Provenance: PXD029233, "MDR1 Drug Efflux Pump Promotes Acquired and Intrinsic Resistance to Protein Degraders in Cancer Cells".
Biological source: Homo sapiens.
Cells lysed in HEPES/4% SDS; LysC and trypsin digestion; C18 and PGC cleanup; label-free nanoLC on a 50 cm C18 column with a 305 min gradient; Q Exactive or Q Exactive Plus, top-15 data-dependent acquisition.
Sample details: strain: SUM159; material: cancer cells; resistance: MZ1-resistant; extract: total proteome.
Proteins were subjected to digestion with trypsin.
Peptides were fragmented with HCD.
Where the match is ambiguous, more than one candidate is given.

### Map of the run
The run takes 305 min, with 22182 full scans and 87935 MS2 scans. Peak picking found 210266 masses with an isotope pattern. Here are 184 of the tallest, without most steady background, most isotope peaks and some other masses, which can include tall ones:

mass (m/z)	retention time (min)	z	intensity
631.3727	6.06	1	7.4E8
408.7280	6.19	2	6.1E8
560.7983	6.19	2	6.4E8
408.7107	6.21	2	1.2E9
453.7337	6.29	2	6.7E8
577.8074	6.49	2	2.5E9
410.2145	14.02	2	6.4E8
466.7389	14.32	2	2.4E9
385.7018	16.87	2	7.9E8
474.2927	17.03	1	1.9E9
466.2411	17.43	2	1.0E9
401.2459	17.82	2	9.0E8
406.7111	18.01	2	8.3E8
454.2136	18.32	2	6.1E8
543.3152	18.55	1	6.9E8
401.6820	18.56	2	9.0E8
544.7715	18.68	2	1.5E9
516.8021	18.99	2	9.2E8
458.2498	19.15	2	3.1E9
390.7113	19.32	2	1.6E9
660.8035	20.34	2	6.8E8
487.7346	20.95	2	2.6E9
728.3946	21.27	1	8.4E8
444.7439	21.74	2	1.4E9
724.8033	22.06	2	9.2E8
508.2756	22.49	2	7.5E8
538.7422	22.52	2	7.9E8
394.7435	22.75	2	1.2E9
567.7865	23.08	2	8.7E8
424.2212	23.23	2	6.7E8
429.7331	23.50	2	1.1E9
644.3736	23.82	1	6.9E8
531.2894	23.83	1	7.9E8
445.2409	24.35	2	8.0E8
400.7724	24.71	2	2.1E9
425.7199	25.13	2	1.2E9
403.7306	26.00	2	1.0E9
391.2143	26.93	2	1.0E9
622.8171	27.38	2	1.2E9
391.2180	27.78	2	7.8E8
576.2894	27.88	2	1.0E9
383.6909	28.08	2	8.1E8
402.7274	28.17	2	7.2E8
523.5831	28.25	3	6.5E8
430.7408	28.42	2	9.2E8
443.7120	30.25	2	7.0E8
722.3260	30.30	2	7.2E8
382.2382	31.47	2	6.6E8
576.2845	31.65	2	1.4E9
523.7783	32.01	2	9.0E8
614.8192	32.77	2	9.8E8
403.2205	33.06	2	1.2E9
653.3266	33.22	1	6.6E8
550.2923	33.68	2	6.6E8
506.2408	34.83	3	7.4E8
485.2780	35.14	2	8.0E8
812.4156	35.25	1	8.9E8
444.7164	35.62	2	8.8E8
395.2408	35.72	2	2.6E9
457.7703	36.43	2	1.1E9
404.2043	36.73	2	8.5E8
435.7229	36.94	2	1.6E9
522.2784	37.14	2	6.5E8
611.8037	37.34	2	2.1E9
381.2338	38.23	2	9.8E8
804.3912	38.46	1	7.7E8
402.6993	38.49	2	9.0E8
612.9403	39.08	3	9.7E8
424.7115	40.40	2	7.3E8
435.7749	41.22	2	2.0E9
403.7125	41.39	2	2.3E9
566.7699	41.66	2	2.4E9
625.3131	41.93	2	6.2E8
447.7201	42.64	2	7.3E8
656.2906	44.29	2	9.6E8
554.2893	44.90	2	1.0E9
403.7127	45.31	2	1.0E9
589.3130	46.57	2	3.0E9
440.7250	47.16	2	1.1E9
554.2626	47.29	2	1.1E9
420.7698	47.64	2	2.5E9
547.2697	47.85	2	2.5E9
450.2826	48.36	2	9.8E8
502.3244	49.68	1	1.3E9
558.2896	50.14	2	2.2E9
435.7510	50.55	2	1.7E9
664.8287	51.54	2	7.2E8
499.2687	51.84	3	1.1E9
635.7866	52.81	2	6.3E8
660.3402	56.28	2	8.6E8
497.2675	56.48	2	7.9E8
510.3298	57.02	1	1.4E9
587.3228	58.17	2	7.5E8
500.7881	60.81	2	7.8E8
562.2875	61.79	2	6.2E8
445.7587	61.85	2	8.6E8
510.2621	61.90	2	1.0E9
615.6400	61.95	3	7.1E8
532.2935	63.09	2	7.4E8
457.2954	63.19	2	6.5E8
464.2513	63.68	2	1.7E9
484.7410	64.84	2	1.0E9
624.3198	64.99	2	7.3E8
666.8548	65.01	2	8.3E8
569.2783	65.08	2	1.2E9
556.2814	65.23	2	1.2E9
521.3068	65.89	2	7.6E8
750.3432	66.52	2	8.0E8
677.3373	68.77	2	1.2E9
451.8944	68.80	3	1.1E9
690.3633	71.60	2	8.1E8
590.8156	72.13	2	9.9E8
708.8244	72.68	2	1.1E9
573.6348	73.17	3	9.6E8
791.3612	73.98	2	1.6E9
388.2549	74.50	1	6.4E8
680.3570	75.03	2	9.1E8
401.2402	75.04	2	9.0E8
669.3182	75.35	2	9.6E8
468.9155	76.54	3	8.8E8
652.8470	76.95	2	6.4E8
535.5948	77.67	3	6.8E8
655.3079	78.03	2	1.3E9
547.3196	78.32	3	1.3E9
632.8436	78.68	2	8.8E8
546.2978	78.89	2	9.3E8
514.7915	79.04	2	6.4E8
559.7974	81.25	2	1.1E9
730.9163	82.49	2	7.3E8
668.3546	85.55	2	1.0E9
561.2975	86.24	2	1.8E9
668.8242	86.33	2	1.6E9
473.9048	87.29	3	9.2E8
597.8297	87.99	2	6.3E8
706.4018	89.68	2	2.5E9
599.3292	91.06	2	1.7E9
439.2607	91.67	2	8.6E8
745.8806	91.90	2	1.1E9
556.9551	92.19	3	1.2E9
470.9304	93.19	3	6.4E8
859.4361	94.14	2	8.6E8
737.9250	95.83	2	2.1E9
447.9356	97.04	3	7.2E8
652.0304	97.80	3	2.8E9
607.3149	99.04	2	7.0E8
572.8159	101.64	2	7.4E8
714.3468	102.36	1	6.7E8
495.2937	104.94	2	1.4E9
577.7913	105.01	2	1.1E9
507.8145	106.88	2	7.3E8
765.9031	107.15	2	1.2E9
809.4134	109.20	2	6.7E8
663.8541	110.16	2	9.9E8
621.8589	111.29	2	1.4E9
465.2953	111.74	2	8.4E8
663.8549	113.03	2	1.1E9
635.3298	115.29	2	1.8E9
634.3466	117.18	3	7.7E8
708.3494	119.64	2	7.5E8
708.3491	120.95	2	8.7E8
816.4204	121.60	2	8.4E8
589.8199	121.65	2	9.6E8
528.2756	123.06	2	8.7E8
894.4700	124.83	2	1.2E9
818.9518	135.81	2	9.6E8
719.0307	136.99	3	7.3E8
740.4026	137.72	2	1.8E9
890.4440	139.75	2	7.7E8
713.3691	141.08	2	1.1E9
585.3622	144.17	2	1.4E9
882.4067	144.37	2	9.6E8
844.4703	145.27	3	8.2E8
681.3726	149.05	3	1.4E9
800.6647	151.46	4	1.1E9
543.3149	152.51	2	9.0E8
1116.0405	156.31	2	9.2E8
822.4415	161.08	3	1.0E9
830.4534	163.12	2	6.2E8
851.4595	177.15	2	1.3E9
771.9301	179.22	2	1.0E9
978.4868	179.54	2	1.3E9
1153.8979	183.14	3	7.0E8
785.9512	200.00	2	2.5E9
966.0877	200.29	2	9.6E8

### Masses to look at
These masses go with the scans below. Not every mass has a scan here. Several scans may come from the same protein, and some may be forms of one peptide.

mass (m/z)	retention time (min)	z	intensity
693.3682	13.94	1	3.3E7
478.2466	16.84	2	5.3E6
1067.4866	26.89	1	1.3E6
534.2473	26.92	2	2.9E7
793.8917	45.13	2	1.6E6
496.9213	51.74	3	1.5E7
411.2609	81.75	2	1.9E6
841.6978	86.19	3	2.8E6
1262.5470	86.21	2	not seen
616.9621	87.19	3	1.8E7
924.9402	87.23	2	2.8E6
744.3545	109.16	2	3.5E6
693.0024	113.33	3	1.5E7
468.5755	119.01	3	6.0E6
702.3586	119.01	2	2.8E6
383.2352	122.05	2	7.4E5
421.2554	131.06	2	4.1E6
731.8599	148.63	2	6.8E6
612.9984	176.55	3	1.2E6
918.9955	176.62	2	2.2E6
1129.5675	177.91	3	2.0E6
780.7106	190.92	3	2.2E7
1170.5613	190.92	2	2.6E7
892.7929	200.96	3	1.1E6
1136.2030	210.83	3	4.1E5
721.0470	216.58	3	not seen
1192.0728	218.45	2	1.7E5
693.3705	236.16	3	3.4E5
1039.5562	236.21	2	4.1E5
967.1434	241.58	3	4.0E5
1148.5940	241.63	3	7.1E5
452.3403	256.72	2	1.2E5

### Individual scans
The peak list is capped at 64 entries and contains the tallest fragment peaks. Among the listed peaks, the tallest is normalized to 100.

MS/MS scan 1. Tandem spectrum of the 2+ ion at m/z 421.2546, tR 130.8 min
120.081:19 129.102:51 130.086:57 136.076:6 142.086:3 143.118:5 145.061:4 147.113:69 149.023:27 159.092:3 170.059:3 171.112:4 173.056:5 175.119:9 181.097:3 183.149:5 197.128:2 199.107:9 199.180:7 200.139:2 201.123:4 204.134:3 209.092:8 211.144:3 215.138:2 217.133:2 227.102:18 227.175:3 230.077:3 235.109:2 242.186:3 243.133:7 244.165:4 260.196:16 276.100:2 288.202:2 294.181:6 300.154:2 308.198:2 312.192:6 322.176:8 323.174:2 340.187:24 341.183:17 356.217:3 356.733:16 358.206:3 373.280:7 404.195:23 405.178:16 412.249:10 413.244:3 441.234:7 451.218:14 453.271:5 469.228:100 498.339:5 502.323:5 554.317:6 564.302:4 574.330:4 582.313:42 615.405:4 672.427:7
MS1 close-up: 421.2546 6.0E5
Call: EPELLLK
Match confidence: 40%
Alternative assignments: EPLELLK (30%); other (30%)
These differ by one swap of neighbours.
From: T cell receptor alpha variable 18 (TRAV18, A0A075B6X5), if the peptide is right
Assigned peaks (best match):
147.113: y1
260.196: y2
373.280: y3
615.405: y5
356.733: y6^2
227.102: b2
469.228: b4
582.313: b5
129.102: y1-H2O
130.086: y1-NH3
242.186: y2-H2O
209.092: b2-H2O
451.218: b4-H2O
564.302: b5-H2O
199.107: a2
441.234: a4
554.317: a5
412.249: prec-H2O^2
199.180: LL-CO internal
215.138: EL-CO internal
227.175: LL internal
243.133: EL internal
322.176: PEL-H2O internal
340.187: PEL internal
356.217: ELL internal
453.271: PELL internal

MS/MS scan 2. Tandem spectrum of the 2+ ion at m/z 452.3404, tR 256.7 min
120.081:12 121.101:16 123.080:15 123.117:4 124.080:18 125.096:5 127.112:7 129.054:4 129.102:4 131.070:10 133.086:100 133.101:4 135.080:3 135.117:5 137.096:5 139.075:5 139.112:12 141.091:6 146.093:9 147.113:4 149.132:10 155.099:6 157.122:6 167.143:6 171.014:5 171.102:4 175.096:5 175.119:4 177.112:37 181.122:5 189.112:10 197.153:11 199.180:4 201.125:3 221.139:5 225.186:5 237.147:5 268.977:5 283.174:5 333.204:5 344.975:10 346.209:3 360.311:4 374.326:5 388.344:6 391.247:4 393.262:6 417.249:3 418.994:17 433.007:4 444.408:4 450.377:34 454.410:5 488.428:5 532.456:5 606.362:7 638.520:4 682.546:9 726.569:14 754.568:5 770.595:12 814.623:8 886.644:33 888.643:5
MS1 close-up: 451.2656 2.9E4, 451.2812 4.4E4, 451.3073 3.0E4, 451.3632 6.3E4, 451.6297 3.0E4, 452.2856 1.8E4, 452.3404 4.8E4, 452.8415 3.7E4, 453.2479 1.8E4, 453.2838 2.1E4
Call: none found

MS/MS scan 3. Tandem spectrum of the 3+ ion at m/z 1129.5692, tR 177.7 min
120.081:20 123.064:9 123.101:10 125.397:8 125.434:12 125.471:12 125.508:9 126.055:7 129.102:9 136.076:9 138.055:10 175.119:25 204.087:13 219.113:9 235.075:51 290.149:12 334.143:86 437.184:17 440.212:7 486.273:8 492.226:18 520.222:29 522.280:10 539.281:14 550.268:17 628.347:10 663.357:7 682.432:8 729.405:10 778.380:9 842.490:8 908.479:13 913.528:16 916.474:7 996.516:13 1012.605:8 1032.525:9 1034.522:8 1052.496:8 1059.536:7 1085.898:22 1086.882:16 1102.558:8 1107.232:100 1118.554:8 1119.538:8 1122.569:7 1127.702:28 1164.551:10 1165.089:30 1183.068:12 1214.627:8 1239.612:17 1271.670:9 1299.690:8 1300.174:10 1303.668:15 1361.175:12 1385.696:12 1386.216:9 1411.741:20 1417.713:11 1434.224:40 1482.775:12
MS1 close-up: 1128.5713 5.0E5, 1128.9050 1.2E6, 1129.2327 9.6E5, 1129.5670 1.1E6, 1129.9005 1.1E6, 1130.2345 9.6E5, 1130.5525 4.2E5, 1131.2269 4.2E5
Call: SM[Oxidation]VWPGDGLVPDTAEPHVAPSPTLPSTEDVIR
Match confidence: 90%
From: ARF GTPase-activating protein GIT2 (GIT2, Q14161)
Assigned peaks:
175.119: y1
916.474: y8
1411.741: y13
1482.775: y14
908.479: y17^2
1165.089: y22^2
1214.627: y23^2
1385.696: y27^2
1434.224: y28^2
235.075: b2
334.143: b3
520.222: b4
492.226: a4
440.212: PGDGL internal
539.281: PGDGLV internal

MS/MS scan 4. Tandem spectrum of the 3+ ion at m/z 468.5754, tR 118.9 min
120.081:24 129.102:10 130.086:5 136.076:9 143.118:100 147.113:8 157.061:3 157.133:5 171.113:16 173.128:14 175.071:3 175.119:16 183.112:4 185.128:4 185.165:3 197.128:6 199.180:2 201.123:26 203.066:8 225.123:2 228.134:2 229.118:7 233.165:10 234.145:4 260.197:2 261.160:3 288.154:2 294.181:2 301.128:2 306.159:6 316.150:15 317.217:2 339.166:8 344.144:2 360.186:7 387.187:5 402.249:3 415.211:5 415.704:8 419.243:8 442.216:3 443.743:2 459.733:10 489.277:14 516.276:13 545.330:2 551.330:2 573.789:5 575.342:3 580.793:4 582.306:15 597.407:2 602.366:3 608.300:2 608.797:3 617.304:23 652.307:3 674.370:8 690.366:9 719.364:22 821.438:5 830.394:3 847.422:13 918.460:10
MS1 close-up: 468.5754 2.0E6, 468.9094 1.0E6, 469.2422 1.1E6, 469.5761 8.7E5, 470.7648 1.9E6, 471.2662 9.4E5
Call: GISDLAQHYLMR
Match confidence: 99%
From: T-complex protein 1 subunit gamma (CCT3, P49368)
Assigned peaks:
175.119: y1
306.159: y2
419.243: y3
582.306: y4
719.364: y5
360.186: y5^2
847.422: y6
918.460: y7
459.733: y7^2
516.276: y8^2
573.789: y9^2
617.304: y10^2
171.113: b2
830.394: y6-NH3
415.704: y6-NH3^2
608.300: y10-H2O^2
608.797: y10-NH3^2
143.118: a2
157.133: LA-CO internal
173.128: IS-CO internal
175.071: SD-CO internal
183.112: IS-H2O internal
185.128: LA internal
201.123: IS internal
203.066: SD internal
229.118: DL internal
301.128: HY internal
316.150: ISD internal
387.187: SDLA internal
136.076: imm. Y

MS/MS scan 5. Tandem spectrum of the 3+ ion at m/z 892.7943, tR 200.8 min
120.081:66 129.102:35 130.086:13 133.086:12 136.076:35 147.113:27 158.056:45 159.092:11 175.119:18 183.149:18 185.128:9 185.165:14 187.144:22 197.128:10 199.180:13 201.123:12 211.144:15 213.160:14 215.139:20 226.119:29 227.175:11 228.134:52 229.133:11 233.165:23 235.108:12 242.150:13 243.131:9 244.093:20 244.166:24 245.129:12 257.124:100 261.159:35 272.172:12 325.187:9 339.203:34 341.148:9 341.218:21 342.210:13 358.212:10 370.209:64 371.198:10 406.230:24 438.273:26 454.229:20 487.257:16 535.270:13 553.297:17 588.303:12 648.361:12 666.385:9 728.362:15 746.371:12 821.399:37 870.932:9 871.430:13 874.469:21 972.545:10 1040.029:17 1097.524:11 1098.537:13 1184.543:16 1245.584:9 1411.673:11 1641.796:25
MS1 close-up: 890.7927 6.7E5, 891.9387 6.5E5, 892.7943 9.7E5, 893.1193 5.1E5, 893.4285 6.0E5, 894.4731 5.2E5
Call: [Carbamyl]-NVLLDPQLVPGGGASEM[Oxidation]AVAHALTEK
Match confidence: 35%
Alternative assignments: other (65%)
From: T-complex protein 1 subunit gamma (CCT3, P49368), if the peptide is right
Assigned peaks:
147.113: y1
1641.796: y17
821.399: y17^2
870.932: y18^2
1040.029: y21^2
158.056: b1
257.124: b2
370.209: b3
129.102: y1-H2O
130.086: y1-NH3
535.270: y10-NH3^2
342.210: a3
242.150: AVA internal
339.203: PQL internal
341.148: DPQ internal
341.218: QLV internal
438.273: PQLV internal
454.229: LDPQ internal
871.430: y18^2 iso1

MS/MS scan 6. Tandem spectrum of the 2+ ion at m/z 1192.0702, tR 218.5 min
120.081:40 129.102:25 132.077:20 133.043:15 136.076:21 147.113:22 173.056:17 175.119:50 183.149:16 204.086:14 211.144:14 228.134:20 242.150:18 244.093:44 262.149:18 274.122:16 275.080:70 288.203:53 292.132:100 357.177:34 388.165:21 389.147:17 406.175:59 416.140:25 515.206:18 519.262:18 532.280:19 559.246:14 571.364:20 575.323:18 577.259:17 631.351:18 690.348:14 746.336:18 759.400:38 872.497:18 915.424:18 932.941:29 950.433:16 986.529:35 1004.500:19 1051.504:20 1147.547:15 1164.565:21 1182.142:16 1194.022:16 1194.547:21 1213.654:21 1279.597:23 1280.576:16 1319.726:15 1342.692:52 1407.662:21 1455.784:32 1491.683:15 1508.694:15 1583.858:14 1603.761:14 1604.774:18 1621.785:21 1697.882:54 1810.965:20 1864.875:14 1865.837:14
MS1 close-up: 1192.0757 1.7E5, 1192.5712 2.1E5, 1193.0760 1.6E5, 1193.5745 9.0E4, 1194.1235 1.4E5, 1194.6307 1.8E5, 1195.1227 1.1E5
Call: [Carbamyl]-EENVGLHQTLDQTLNELNC[Carbamidomethyl]I
Match confidence: 85%
Alternative assignments: other (15%)
From: Tropomyosin alpha-4 chain (TPM4, P67936)
Assigned peaks:
292.132: y2
406.175: y3
519.262: y4
173.056: b1
416.140: b3
515.206: b4
950.433: b8
1164.565: b10
1279.597: b11
1407.662: b12
1508.694: b13
1621.785: b14
1864.875: b16
932.941: b16^2
274.122: y2-H2O
388.165: y3-H2O
389.147: y3-NH3
1147.547: b10-NH3
1491.683: b13-NH3
746.336: b13-NH3^2
1603.761: b14-H2O
1604.774: b14-NH3
357.177: LDQ internal
133.043: imm. C(cam)

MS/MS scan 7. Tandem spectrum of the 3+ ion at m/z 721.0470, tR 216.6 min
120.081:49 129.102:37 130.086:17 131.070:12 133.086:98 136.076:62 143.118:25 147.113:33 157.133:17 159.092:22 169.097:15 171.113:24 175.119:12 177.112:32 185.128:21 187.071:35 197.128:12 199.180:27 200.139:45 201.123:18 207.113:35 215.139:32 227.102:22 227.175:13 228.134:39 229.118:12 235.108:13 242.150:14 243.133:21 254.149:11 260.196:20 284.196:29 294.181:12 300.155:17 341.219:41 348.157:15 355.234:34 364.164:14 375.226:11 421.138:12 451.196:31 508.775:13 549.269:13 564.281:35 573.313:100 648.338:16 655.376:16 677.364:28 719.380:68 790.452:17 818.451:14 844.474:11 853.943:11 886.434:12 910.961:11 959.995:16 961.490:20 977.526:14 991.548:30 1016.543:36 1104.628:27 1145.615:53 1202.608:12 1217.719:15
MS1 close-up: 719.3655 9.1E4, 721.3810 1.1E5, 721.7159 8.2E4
Call: GILAIAWSM[Oxidation]ADPELLLSC[Carbamidomethyl]GK
Match confidence: 90%
From: Protein transport protein Sec31A (SEC31A, O94979)
Assigned peaks:
147.113: y1
364.164: y3
451.196: y4
564.281: y5
677.364: y6
790.452: y7
1016.543: y9
508.775: y9^2
1202.608: y11
171.113: b2
284.196: b3
355.234: b4
129.102: y1-H2O
130.086: y1-NH3
143.118: a2
421.138: SM[Oxidation]AD internal
159.092: imm. W

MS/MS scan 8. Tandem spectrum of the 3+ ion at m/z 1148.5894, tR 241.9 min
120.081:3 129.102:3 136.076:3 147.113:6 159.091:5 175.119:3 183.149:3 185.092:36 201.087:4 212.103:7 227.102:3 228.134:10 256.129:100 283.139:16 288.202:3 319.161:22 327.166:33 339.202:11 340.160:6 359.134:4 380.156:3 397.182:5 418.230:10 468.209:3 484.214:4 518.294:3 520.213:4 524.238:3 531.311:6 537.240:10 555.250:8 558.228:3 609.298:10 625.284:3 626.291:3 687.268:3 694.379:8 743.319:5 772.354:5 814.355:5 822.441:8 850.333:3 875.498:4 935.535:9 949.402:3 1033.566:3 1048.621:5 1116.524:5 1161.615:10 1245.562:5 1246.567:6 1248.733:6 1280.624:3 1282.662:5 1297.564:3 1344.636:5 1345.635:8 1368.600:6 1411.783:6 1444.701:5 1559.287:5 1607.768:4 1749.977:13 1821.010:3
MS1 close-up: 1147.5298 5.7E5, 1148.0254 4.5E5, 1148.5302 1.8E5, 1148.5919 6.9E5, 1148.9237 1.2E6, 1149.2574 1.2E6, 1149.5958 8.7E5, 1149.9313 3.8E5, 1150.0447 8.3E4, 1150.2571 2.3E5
Call: [Acetyl]-AAAAPNAGGSAPETAGSAEAPLQYSLLLQYLVGDK
Match confidence: 90%
From: Mitochondrial import inner membrane translocase subunit Tim22 (TIMM22, Q9Y584)
Assigned peaks:
147.113: y1
319.161: y3
418.230: y4
531.311: y5
694.379: y6
822.441: y7
1411.783: y12
1749.977: y15
875.498: y15^2
1821.010: y16
1559.287: y31^2
185.092: b2
256.129: b3
327.166: b4
609.298: b7
129.102: y1-H2O
228.134: a3
201.087: AE internal
212.103: PN internal
227.102: PE internal
283.139: APN internal
339.202: PLQ internal
340.160: PNAG internal
397.182: PNAGG internal
484.214: PNAGGS internal
518.294: LLQY internal
136.076: imm. Y

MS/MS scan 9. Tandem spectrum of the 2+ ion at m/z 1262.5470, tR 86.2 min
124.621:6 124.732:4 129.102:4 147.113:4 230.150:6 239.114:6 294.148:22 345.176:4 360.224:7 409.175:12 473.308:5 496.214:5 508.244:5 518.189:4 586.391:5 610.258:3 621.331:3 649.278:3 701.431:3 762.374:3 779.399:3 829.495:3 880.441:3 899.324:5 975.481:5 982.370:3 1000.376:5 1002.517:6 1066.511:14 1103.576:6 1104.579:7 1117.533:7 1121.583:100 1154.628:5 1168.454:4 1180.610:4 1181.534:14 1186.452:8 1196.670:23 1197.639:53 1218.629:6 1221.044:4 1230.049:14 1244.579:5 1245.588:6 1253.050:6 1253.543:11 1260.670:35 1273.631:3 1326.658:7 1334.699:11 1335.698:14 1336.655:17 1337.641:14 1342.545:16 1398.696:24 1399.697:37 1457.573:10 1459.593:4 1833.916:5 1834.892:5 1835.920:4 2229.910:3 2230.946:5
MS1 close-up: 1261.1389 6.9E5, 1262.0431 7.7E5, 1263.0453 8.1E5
Call: HTQENC[Carbamidomethyl]ETWGVN[Deamidated]GETGTLVDM[Oxidation]K selected as M+1
Match confidence: 90%
From: T-complex protein 1 subunit gamma (CCT3, P49368)
Assigned peaks:
147.113: y1
294.148: y2
409.175: y3
508.244: y4
621.331: y5
779.399: y7
880.441: y8
1066.511: y10
1181.534: y11
239.114: b2
496.214: b4
610.258: b5
899.324: b7
1000.376: b8
1186.452: b9
1342.545: b11
1457.573: b12
129.102: y1-H2O
230.150: y2-CH4SO
345.176: y3-CH4SO
762.374: y7-NH3
1117.533: y11-CH4SO
1273.631: y13-CH4SO
982.370: b8-H2O
1168.454: b9-H2O
1230.049: prec-CH4SO^2

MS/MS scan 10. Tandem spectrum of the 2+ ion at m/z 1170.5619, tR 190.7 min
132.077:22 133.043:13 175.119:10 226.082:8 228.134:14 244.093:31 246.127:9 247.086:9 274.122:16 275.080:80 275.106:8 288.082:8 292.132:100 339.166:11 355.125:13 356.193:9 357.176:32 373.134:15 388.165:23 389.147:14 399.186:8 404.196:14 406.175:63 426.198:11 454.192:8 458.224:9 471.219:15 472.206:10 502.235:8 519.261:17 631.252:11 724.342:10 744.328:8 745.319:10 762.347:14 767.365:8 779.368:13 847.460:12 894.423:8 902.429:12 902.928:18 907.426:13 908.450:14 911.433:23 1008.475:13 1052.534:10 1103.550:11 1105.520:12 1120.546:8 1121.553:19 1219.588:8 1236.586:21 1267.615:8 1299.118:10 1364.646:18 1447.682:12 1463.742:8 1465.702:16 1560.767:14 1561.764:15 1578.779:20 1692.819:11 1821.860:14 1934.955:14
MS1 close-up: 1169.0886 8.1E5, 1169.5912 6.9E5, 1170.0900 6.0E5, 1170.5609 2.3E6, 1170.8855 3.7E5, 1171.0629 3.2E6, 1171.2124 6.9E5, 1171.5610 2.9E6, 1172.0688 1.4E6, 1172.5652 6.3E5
Against scan 6, the neutral mass is about 43.02 Da lighter. Recurring here: that scan's y2, y3 and y4. Shifted by that mass: that scan's b8 to 907.426, b10 to 1121.553, b11 to 1236.586, b12 to 1364.646, b13 to 1465.702.
Call: EENVGLHQTLDQTLNELNC[Carbamidomethyl]I
Match confidence: 95%
From: Tropomyosin alpha-4 chain (TPM4, P67936)
Assigned peaks:
292.132: y2
406.175: y3
519.261: y4
762.347: y6
1561.764: y13
373.134: b3
472.206: b4
779.368: b7
907.426: b8
1008.475: b9
1121.553: b10
1236.586: b11
1364.646: b12
1465.702: b13
1578.779: b14
1692.819: b15
1821.860: b16
911.433: b16^2
1934.955: b17
274.122: y2-H2O
388.165: y3-H2O
389.147: y3-NH3
502.235: y4-NH3
744.328: y6-H2O
745.319: y6-NH3
355.125: b3-H2O
454.192: b4-H2O
1103.550: b10-H2O
1447.682: b13-H2O
724.342: b13-H2O^2
1560.767: b14-H2O
902.429: b16-H2O^2
902.928: b16-NH3^2
226.082: EN-H2O internal
228.134: LN internal
244.093: EN internal
247.086: NC[Carbamidomethyl]-CO internal
275.080: NC[Carbamidomethyl] internal
357.176: LDQ internal
458.224: QTLD internal
471.219: NELN internal
133.043: imm. C(cam)

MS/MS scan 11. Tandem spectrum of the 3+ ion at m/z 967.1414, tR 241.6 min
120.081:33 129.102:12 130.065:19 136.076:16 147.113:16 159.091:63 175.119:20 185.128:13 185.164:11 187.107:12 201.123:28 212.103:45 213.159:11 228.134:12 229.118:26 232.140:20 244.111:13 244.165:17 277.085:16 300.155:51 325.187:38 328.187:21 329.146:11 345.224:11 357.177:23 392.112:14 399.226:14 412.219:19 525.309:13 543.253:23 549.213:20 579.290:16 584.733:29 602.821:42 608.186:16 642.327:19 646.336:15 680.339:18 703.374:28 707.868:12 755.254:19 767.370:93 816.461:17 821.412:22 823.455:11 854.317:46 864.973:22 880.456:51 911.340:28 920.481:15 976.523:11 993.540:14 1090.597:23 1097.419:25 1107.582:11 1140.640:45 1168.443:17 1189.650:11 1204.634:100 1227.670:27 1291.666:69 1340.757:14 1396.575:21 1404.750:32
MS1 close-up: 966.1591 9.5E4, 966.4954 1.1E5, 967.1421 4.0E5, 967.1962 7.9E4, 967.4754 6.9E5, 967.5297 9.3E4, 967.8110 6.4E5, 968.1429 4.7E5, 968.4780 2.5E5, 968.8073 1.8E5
Call: M[Oxidation]EDTDFVGWALDVLSPNLISTSM[Oxidation]LGR
Match confidence: 90%
From: Ribonuclease H2 subunit A (RNASEH2A, O75792)
Assigned peaks:
175.119: y1
232.140: y2
345.224: y3
579.290: y5
680.339: y6
767.370: y7
880.456: y8
993.540: y9
1107.582: y10
1204.634: y11
602.821: y11^2
1291.666: y12
646.336: y12^2
1404.750: y13
277.085: b2
392.112: b3
608.186: b5
755.254: b6
854.317: b7
911.340: b8
1097.419: b9
1396.575: b12
703.374: y7-CH4SO
816.461: y8-CH4SO
1140.640: y11-CH4SO
1227.670: y12-CH4SO
1340.757: y13-CH4SO
185.128: AL internal
185.164: VL-CO internal
201.123: LS internal
212.103: PN internal
213.159: VL internal
228.134: NL internal
229.118: LD internal
300.155: ALD internal
325.187: PNL internal
328.187: LDV internal
399.226: ALDV internal
412.219: LSPN internal
120.081: imm. F
159.091: imm. W

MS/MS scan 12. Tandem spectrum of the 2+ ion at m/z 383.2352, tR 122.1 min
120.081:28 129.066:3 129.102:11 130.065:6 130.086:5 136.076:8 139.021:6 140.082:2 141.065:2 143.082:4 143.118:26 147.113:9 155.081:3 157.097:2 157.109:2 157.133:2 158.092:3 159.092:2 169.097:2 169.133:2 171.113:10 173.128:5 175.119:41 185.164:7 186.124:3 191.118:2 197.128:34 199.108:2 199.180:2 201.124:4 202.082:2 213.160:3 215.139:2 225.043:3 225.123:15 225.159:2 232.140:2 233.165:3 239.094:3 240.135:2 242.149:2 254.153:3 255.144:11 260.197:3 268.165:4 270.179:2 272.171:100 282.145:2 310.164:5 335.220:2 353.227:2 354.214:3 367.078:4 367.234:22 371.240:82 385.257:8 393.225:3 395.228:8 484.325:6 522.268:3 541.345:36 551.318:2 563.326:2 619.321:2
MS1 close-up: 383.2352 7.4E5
Call: [Gln->pyro-Glu]-QLGLVPR
Match confidence: 99%
From: Nuclear pore complex protein Nup98-Nup96 (NUP98, P52948) (or a close relative)
Assigned peaks:
175.119: y1
272.171: y2
371.240: y3
484.325: y4
541.345: y5
225.123: b2
282.145: b3
395.228: b4
157.109: y1-H2O
158.092: y1-NH3
255.144: y2-NH3
353.227: y3-H2O
354.214: y3-NH3
197.128: a2
254.153: a3
367.234: a4
143.118: LG-CO internal
171.113: LG internal
185.164: LV-CO internal
213.160: LV internal
270.179: GLV internal

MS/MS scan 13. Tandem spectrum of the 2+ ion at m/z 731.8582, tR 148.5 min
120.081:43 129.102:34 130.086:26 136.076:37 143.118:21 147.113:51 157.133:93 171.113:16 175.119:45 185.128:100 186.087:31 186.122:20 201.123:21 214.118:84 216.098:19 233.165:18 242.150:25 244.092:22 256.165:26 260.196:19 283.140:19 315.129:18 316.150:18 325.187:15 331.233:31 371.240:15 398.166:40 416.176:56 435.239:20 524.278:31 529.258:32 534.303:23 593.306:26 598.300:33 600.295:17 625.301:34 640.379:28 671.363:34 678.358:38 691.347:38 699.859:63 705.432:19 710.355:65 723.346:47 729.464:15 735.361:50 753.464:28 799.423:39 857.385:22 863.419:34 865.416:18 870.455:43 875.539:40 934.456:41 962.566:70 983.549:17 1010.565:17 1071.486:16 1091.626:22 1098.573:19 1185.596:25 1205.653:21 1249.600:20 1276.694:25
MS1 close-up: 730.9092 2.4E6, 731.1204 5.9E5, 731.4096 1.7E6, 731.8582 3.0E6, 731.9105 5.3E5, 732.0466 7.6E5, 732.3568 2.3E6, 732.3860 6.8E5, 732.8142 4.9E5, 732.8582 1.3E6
Call: [Carbamyl]-GISDLAQHYLM[Oxidation]R
Match confidence: 85%
Alternative assignments: other (15%)
From: T-complex protein 1 subunit gamma (CCT3, P49368)
Assigned peaks:
175.119: y1
435.239: y3
598.300: y4
735.361: y5
863.419: y6
934.456: y7
524.278: y8^2
1249.600: y10
625.301: y10^2
214.118: b2
416.176: b4
529.258: b5
600.295: b6
865.416: b8
371.240: y3-CH4SO
534.303: y4-CH4SO
671.363: y5-CH4SO
799.423: y6-CH4SO
870.455: y7-CH4SO
1098.573: y9-CH4SO
1185.596: y10-CH4SO
593.306: y10-CH4SO^2
283.140: b3-H2O
398.166: b4-H2O
186.122: a2
699.859: prec-CH4SO^2
723.346: prec-NH3^2
316.150: ISD internal
136.076: imm. Y

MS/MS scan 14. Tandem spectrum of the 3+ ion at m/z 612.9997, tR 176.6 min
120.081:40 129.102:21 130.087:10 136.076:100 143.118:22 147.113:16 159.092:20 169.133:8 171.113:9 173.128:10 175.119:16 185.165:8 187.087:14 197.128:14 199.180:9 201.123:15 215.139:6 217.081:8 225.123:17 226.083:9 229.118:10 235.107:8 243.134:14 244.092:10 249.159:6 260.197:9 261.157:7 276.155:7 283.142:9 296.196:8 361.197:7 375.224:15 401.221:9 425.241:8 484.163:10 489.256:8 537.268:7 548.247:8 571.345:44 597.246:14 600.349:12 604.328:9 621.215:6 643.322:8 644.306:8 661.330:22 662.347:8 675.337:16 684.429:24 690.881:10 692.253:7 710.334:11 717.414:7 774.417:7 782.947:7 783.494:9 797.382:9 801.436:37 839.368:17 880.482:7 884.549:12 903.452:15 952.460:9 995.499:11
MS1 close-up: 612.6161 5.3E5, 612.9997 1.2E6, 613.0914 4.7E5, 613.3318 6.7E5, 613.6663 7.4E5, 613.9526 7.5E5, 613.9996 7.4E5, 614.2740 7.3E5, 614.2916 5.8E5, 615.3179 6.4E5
Call: QNASFLYETVLPVVEK
Match confidence: 99%
From: Exocyst complex component 8 (EXOC8, Q8IYI6)
Assigned peaks:
147.113: y1
276.155: y2
375.224: y3
571.345: y5
684.429: y6
783.494: y7
884.549: y8
548.247: b5
661.330: b6
129.102: y1-H2O
130.087: y1-NH3
226.083: b2-NH3
643.322: b6-H2O
644.306: b6-NH3
296.196: PVV internal
425.241: PVVE internal
120.081: imm. F
136.076: imm. Y
Probable second peptide in the scan: M[Oxidation]TDQEAIQDLWQWR (3+), giving y1 175.119, y2 361.197, y3 489.256, b5 621.215, y4 675.337, b6 692.253, y6 903.452

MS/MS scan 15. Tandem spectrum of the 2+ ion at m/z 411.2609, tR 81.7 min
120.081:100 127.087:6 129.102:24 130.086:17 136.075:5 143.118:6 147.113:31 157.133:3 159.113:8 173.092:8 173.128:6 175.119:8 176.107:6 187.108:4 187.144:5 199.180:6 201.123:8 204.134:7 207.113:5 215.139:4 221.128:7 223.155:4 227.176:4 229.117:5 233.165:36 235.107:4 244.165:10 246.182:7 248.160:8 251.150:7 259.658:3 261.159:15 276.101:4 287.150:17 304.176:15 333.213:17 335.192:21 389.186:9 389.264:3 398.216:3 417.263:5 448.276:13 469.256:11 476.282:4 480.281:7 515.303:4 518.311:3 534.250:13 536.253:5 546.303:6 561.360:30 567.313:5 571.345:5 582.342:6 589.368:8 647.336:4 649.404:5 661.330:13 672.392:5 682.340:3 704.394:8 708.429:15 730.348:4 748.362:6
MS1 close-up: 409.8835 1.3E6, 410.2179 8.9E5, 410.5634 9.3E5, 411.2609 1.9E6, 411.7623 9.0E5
Call: LFIISTK
Match confidence: 99%
From: Transcriptional regulator ATRX (ATRX, P46100)
Assigned peaks:
147.113: y1
248.160: y2
335.192: y3
448.276: y4
561.360: y5
708.429: y6
261.159: b2
129.102: y1-H2O
130.086: y1-NH3
233.165: a2
173.128: IS-CO internal
199.180: II-CO internal
201.123: IS internal
227.176: II internal
120.081: imm. F

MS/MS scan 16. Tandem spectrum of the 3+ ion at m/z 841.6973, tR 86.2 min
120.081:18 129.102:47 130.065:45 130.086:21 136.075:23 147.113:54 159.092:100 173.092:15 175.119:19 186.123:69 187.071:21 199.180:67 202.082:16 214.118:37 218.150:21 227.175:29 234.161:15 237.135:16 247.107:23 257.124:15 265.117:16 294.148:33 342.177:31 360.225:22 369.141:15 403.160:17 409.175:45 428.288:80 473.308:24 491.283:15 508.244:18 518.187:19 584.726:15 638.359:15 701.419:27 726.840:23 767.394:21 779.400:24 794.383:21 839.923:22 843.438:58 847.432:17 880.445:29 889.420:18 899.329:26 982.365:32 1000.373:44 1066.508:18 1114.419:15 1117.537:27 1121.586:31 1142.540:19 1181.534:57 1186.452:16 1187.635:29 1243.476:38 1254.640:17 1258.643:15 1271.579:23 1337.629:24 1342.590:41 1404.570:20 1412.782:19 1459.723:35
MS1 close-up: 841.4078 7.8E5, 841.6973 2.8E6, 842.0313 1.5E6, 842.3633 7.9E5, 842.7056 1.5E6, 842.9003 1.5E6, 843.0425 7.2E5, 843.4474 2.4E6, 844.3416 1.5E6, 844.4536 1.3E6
Call: HTQENC[Carbamidomethyl]ETWGVN[Deamidated]GETGTLVDM[Oxidation]K
Match confidence: 99%
From: T-complex protein 1 subunit gamma (CCT3, P49368)
Assigned peaks:
147.113: y1
294.148: y2
409.175: y3
508.244: y4
779.400: y7
880.445: y8
1066.508: y10
1181.534: y11
1337.629: y13
899.329: b7
1000.373: b8
1186.452: b9
1243.476: b10
129.102: y1-H2O
130.086: y1-NH3
1117.537: y11-CH4SO
982.365: b8-H2O
584.726: b9-H2O^2
159.092: imm. W

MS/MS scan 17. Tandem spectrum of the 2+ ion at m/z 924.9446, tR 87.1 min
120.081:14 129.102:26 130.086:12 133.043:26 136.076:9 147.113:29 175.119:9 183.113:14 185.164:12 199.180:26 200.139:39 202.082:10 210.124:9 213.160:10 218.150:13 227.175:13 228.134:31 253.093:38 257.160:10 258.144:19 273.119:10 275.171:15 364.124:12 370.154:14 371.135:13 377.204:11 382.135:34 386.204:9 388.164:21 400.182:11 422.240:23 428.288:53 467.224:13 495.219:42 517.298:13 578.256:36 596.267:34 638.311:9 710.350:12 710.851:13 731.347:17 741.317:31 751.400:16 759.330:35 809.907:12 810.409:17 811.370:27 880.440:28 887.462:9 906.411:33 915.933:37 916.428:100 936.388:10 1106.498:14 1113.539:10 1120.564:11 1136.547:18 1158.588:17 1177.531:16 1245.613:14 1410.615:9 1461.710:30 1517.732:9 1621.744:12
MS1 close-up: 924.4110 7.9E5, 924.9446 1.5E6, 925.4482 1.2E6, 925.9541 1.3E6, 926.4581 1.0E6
Call: QVC[Carbamidomethyl]PLDNREWEFQK
Match confidence: 90%
From: E3 ubiquitin-protein ligase RBX1 (RBX1, P62877)
Assigned peaks:
147.113: y1
275.171: y2
422.240: y3
1136.547: y8
1461.710: y11
1621.744: y12
811.370: y12^2
228.134: b2
388.164: b3
129.102: y1-H2O
130.086: y1-NH3
257.160: y2-H2O
258.144: y2-NH3
210.124: b2-H2O
370.154: b3-H2O
371.135: b3-NH3
1410.615: b11-NH3
200.139: a2
915.933: prec-H2O^2
916.428: prec-NH3^2
120.081: imm. F
133.043: imm. C(cam)

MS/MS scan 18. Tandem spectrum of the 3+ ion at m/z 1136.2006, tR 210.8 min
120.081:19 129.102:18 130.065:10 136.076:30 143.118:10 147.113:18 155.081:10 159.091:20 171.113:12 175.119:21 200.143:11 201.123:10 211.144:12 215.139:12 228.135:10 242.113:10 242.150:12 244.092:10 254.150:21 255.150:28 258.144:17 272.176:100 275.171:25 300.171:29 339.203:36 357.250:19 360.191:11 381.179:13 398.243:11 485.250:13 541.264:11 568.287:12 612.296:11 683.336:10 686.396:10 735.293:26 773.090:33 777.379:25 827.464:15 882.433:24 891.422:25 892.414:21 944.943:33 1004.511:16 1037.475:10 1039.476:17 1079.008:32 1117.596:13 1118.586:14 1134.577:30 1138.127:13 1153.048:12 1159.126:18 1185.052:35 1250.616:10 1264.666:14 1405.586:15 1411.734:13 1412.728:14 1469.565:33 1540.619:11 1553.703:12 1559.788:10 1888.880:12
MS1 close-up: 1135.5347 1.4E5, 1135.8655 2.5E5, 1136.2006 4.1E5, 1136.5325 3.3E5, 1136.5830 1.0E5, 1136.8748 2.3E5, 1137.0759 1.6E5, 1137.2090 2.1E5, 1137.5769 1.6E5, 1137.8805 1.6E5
Call: WISDYADSVPDPEALRVEVDTFM[Oxidation]EAYDQK selected as M+1
Match confidence: 60%
Alternative assignments: other (40%)
From: Ribosomal RNA-processing protein 7 homolog A (RRP7A, Q9Y3A4), if the peptide is right
Assigned peaks:
147.113: y1
275.171: y2
1079.008: y18^2
1185.052: y20^2
1553.703: y27^2
300.171: b2
1037.475: b9
129.102: y1-H2O
258.144: y2-NH3
1153.048: y20-CH4SO^2
272.176: a2
120.081: imm. F
136.076: imm. Y
159.091: imm. W

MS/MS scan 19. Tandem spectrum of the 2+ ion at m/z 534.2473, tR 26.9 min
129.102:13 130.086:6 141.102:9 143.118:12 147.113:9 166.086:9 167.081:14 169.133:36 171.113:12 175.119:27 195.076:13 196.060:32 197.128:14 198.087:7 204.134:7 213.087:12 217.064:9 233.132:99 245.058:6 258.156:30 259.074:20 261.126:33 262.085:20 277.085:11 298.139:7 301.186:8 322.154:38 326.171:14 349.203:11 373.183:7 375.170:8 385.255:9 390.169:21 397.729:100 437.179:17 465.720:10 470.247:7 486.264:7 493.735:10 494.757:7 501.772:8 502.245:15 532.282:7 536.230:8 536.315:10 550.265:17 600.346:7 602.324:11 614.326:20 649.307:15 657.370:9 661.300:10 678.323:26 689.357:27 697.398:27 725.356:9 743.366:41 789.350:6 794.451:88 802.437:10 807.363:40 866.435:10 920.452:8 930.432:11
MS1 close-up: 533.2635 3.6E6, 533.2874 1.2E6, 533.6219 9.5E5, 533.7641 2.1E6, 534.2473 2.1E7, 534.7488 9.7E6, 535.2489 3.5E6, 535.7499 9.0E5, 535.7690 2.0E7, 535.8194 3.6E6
Call: M[Oxidation]LEQLDM[Oxidation]R
Match confidence: 99%
From: Spliceosome RNA helicase DDX39B (DDX39B, Q13838) (or a close relative)
Assigned peaks:
175.119: y1
322.154: y2
437.179: y3
550.265: y4
678.323: y5
807.363: y6
920.452: y7
261.126: b2
390.169: b3
258.156: y2-CH4SO
373.183: y3-CH4SO
486.264: y4-CH4SO
614.326: y5-CH4SO
661.300: y5-NH3
743.366: y6-CH4SO
789.350: y6-H2O
197.128: b2-CH4SO
326.171: b3-CH4SO
233.132: a2
502.245: prec-CH4SO^2

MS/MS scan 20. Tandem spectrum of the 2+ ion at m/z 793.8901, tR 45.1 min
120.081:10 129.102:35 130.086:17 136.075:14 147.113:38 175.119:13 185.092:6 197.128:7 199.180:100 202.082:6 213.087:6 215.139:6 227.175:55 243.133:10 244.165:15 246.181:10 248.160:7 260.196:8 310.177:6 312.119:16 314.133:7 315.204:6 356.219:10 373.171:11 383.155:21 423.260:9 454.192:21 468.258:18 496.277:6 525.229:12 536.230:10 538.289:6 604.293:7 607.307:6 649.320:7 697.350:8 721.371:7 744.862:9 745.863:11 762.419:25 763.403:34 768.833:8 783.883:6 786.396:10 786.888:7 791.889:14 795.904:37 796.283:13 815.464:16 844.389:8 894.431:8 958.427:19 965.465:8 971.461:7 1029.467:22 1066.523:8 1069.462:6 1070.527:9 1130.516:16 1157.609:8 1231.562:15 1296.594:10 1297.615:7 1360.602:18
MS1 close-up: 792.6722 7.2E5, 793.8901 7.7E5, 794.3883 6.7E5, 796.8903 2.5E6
Call: LIETTANM[Oxidation]NSSYVK
Match confidence: 99%
From: Transcriptional regulator ATRX (ATRX, P46100)
Assigned peaks:
147.113: y1
246.181: y2
496.277: y4
697.350: y6
844.389: y7
958.427: y8
1029.467: y9
1130.516: y10
1231.562: y11
1360.602: y12
227.175: b2
356.219: b3
129.102: y1-H2O
130.086: y1-NH3
894.431: y8-CH4SO
965.465: y9-CH4SO
1066.523: y10-CH4SO
199.180: a2
136.075: imm. Y

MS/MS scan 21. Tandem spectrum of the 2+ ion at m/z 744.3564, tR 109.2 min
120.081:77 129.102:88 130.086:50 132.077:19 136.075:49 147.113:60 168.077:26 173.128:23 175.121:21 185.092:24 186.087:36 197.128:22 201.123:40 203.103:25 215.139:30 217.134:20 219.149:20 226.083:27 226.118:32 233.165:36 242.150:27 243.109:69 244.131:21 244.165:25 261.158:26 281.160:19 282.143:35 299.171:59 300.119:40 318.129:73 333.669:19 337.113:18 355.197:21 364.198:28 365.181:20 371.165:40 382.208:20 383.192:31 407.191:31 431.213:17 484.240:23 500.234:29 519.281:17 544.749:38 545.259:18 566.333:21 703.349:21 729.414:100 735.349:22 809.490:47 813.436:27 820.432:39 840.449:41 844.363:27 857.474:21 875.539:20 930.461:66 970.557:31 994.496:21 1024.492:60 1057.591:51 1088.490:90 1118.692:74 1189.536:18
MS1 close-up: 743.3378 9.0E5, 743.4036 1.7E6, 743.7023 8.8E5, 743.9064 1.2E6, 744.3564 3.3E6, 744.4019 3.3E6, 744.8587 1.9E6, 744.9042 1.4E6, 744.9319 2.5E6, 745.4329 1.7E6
Call: QGLTPFAC[Carbamidomethyl]AM[Oxidation]TFK
Match confidence: 90%
From: Rabankyrin-5 (ANKFY1, Q9P2R3)
Assigned peaks:
147.113: y1
844.363: y7
1088.490: y9
544.749: y9^2
1189.536: y10
186.087: b2
299.171: b3
129.102: y1-H2O
130.086: y1-NH3
1024.492: y9-CH4SO
168.077: b2-H2O
281.160: b3-H2O
282.143: b3-NH3
382.208: b4-H2O
383.192: b4-NH3
735.349: prec-H2O^2
120.081: imm. F

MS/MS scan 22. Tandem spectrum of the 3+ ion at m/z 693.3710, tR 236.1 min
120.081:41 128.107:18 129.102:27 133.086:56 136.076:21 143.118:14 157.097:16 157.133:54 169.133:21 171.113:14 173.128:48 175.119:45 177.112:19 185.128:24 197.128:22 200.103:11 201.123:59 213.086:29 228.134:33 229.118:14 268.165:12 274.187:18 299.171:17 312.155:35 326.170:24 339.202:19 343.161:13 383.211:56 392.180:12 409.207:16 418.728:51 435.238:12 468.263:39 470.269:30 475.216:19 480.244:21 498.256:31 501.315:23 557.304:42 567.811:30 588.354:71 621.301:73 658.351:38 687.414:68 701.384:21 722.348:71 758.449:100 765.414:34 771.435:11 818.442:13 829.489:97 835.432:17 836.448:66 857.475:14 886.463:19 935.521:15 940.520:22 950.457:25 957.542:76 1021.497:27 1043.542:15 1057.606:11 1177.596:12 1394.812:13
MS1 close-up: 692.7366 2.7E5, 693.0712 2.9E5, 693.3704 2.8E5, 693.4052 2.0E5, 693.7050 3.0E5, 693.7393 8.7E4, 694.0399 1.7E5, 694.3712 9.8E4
Call: VTPVDYLLGVADLTGELM[Oxidation]R
Match confidence: 99%
From: Translin-associated protein X (TSNAX, Q99598)
Assigned peaks:
175.119: y1
435.238: y3
621.301: y5
722.348: y6
835.432: y7
950.457: y8
1021.497: y9
1177.596: y11
201.123: b2
557.304: y5-CH4SO
658.351: y6-CH4SO
771.435: y7-CH4SO
886.463: y8-CH4SO
940.520: b9-H2O
173.128: a2
228.134: GVA internal
312.155: PVD internal
343.161: GVAD internal
392.180: DYL internal
475.216: PVDY internal
701.384: PVDYLL internal
136.076: imm. Y

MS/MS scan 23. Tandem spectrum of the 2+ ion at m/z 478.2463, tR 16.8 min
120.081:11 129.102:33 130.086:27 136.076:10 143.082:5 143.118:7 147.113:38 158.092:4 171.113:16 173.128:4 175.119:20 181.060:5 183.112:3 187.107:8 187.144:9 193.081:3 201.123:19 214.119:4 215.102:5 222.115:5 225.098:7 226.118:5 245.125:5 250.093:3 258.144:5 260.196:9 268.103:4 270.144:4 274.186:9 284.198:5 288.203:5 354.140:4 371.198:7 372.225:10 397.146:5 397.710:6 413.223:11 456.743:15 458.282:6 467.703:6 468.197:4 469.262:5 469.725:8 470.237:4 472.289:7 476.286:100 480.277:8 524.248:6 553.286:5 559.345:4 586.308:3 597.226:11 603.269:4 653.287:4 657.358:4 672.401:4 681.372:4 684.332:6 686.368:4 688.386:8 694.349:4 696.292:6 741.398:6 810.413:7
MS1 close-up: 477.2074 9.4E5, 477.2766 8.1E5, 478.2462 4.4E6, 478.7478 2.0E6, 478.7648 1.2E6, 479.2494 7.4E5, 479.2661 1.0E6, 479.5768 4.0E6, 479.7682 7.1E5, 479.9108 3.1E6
Call: [Carbamyl]-SHEAEVLK
Match confidence: 90%
From: Stathmin (STMN1, P16949)
Assigned peaks:
147.113: y1
260.196: y2
559.345: y5
688.386: y6
413.223: y7^2
268.103: b2
397.146: b3
597.226: b5
696.292: b6
129.102: y1-H2O
130.086: y1-NH3
250.093: b2-H2O
469.725: prec-NH3^2

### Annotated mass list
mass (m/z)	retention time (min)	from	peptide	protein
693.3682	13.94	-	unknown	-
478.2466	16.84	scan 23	[Carbamyl]-SHEAEVLK	STMN1
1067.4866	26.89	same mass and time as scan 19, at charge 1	M[Oxidation]LEQLDM[Oxidation]R	DDX39B (or a close relative)
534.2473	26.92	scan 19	M[Oxidation]LEQLDM[Oxidation]R	DDX39B (or a close relative)
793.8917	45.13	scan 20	LIETTANM[Oxidation]NSSYVK	ATRX
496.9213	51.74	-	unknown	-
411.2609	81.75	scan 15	LFIISTK	ATRX
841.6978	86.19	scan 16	HTQENC[Carbamidomethyl]ETWGVN[Deamidated]GETGTLVDM[Oxidation]K	CCT3
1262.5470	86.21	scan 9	HTQENC[Carbamidomethyl]ETWGVN[Deamidated]GETGTLVDM[Oxidation]K selected as M+1	CCT3
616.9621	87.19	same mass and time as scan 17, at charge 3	QVC[Carbamidomethyl]PLDNREWEFQK	RBX1
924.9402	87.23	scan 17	QVC[Carbamidomethyl]PLDNREWEFQK	RBX1
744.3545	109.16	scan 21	QGLTPFAC[Carbamidomethyl]AM[Oxidation]TFK	ANKFY1
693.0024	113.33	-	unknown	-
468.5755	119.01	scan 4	GISDLAQHYLMR	CCT3
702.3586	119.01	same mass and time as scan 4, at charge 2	GISDLAQHYLMR	CCT3
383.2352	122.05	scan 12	[Gln->pyro-Glu]-QLGLVPR	NUP98 (or a close relative)
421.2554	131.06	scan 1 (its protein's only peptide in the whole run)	EPELLLK (only a guess)	TRAV18, if the peptide is right (rests on one peptide)
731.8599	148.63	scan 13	[Carbamyl]-GISDLAQHYLM[Oxidation]R	CCT3
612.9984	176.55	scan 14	QNASFLYETVLPVVEK	EXOC8
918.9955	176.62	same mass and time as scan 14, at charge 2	QNASFLYETVLPVVEK	EXOC8
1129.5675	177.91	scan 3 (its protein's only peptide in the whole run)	SM[Oxidation]VWPGDGLVPDTAEPHVAPSPTLPSTEDVIR	GIT2 (rests on one peptide)
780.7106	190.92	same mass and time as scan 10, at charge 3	EENVGLHQTLDQTLNELNC[Carbamidomethyl]I	TPM4
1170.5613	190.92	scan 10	EENVGLHQTLDQTLNELNC[Carbamidomethyl]I	TPM4
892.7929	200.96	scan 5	[Carbamyl]-NVLLDPQLVPGGGASEM[Oxidation]AVAHALTEK (only a guess)	CCT3, if the peptide is right
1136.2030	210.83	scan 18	WISDYADSVPDPEALRVEVDTFM[Oxidation]EAYDQK selected as M+1 (uncertain)	RRP7A, if the peptide is right
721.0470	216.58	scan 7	GILAIAWSM[Oxidation]ADPELLLSC[Carbamidomethyl]GK	SEC31A
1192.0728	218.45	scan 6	[Carbamyl]-EENVGLHQTLDQTLNELNC[Carbamidomethyl]I	TPM4
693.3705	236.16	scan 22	VTPVDYLLGVADLTGELM[Oxidation]R	TSNAX
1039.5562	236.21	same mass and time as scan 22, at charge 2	VTPVDYLLGVADLTGELM[Oxidation]R	TSNAX
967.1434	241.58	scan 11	M[Oxidation]EDTDFVGWALDVLSPNLISTSM[Oxidation]LGR	RNASEH2A
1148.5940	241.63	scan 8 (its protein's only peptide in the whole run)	[Acetyl]-AAAAPNAGGSAPETAGSAEAPLQYSLLLQYLVGDK	TIMM22 (rests on one peptide)
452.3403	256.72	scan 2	unknown	-

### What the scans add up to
- Scans 4, 9, 13 and 16: 2 peptides of T-complex protein 1 subunit gamma (CCT3, P49368). These scans cover residues 295-306 and 470-491 of its 545 residues. Scan 5 may belong here too.
- Scans 15 and 20: 2 peptides of Transcriptional regulator ATRX (ATRX, P46100). These scans cover residues 359-372 and 2112-2118 of its 2492 residues.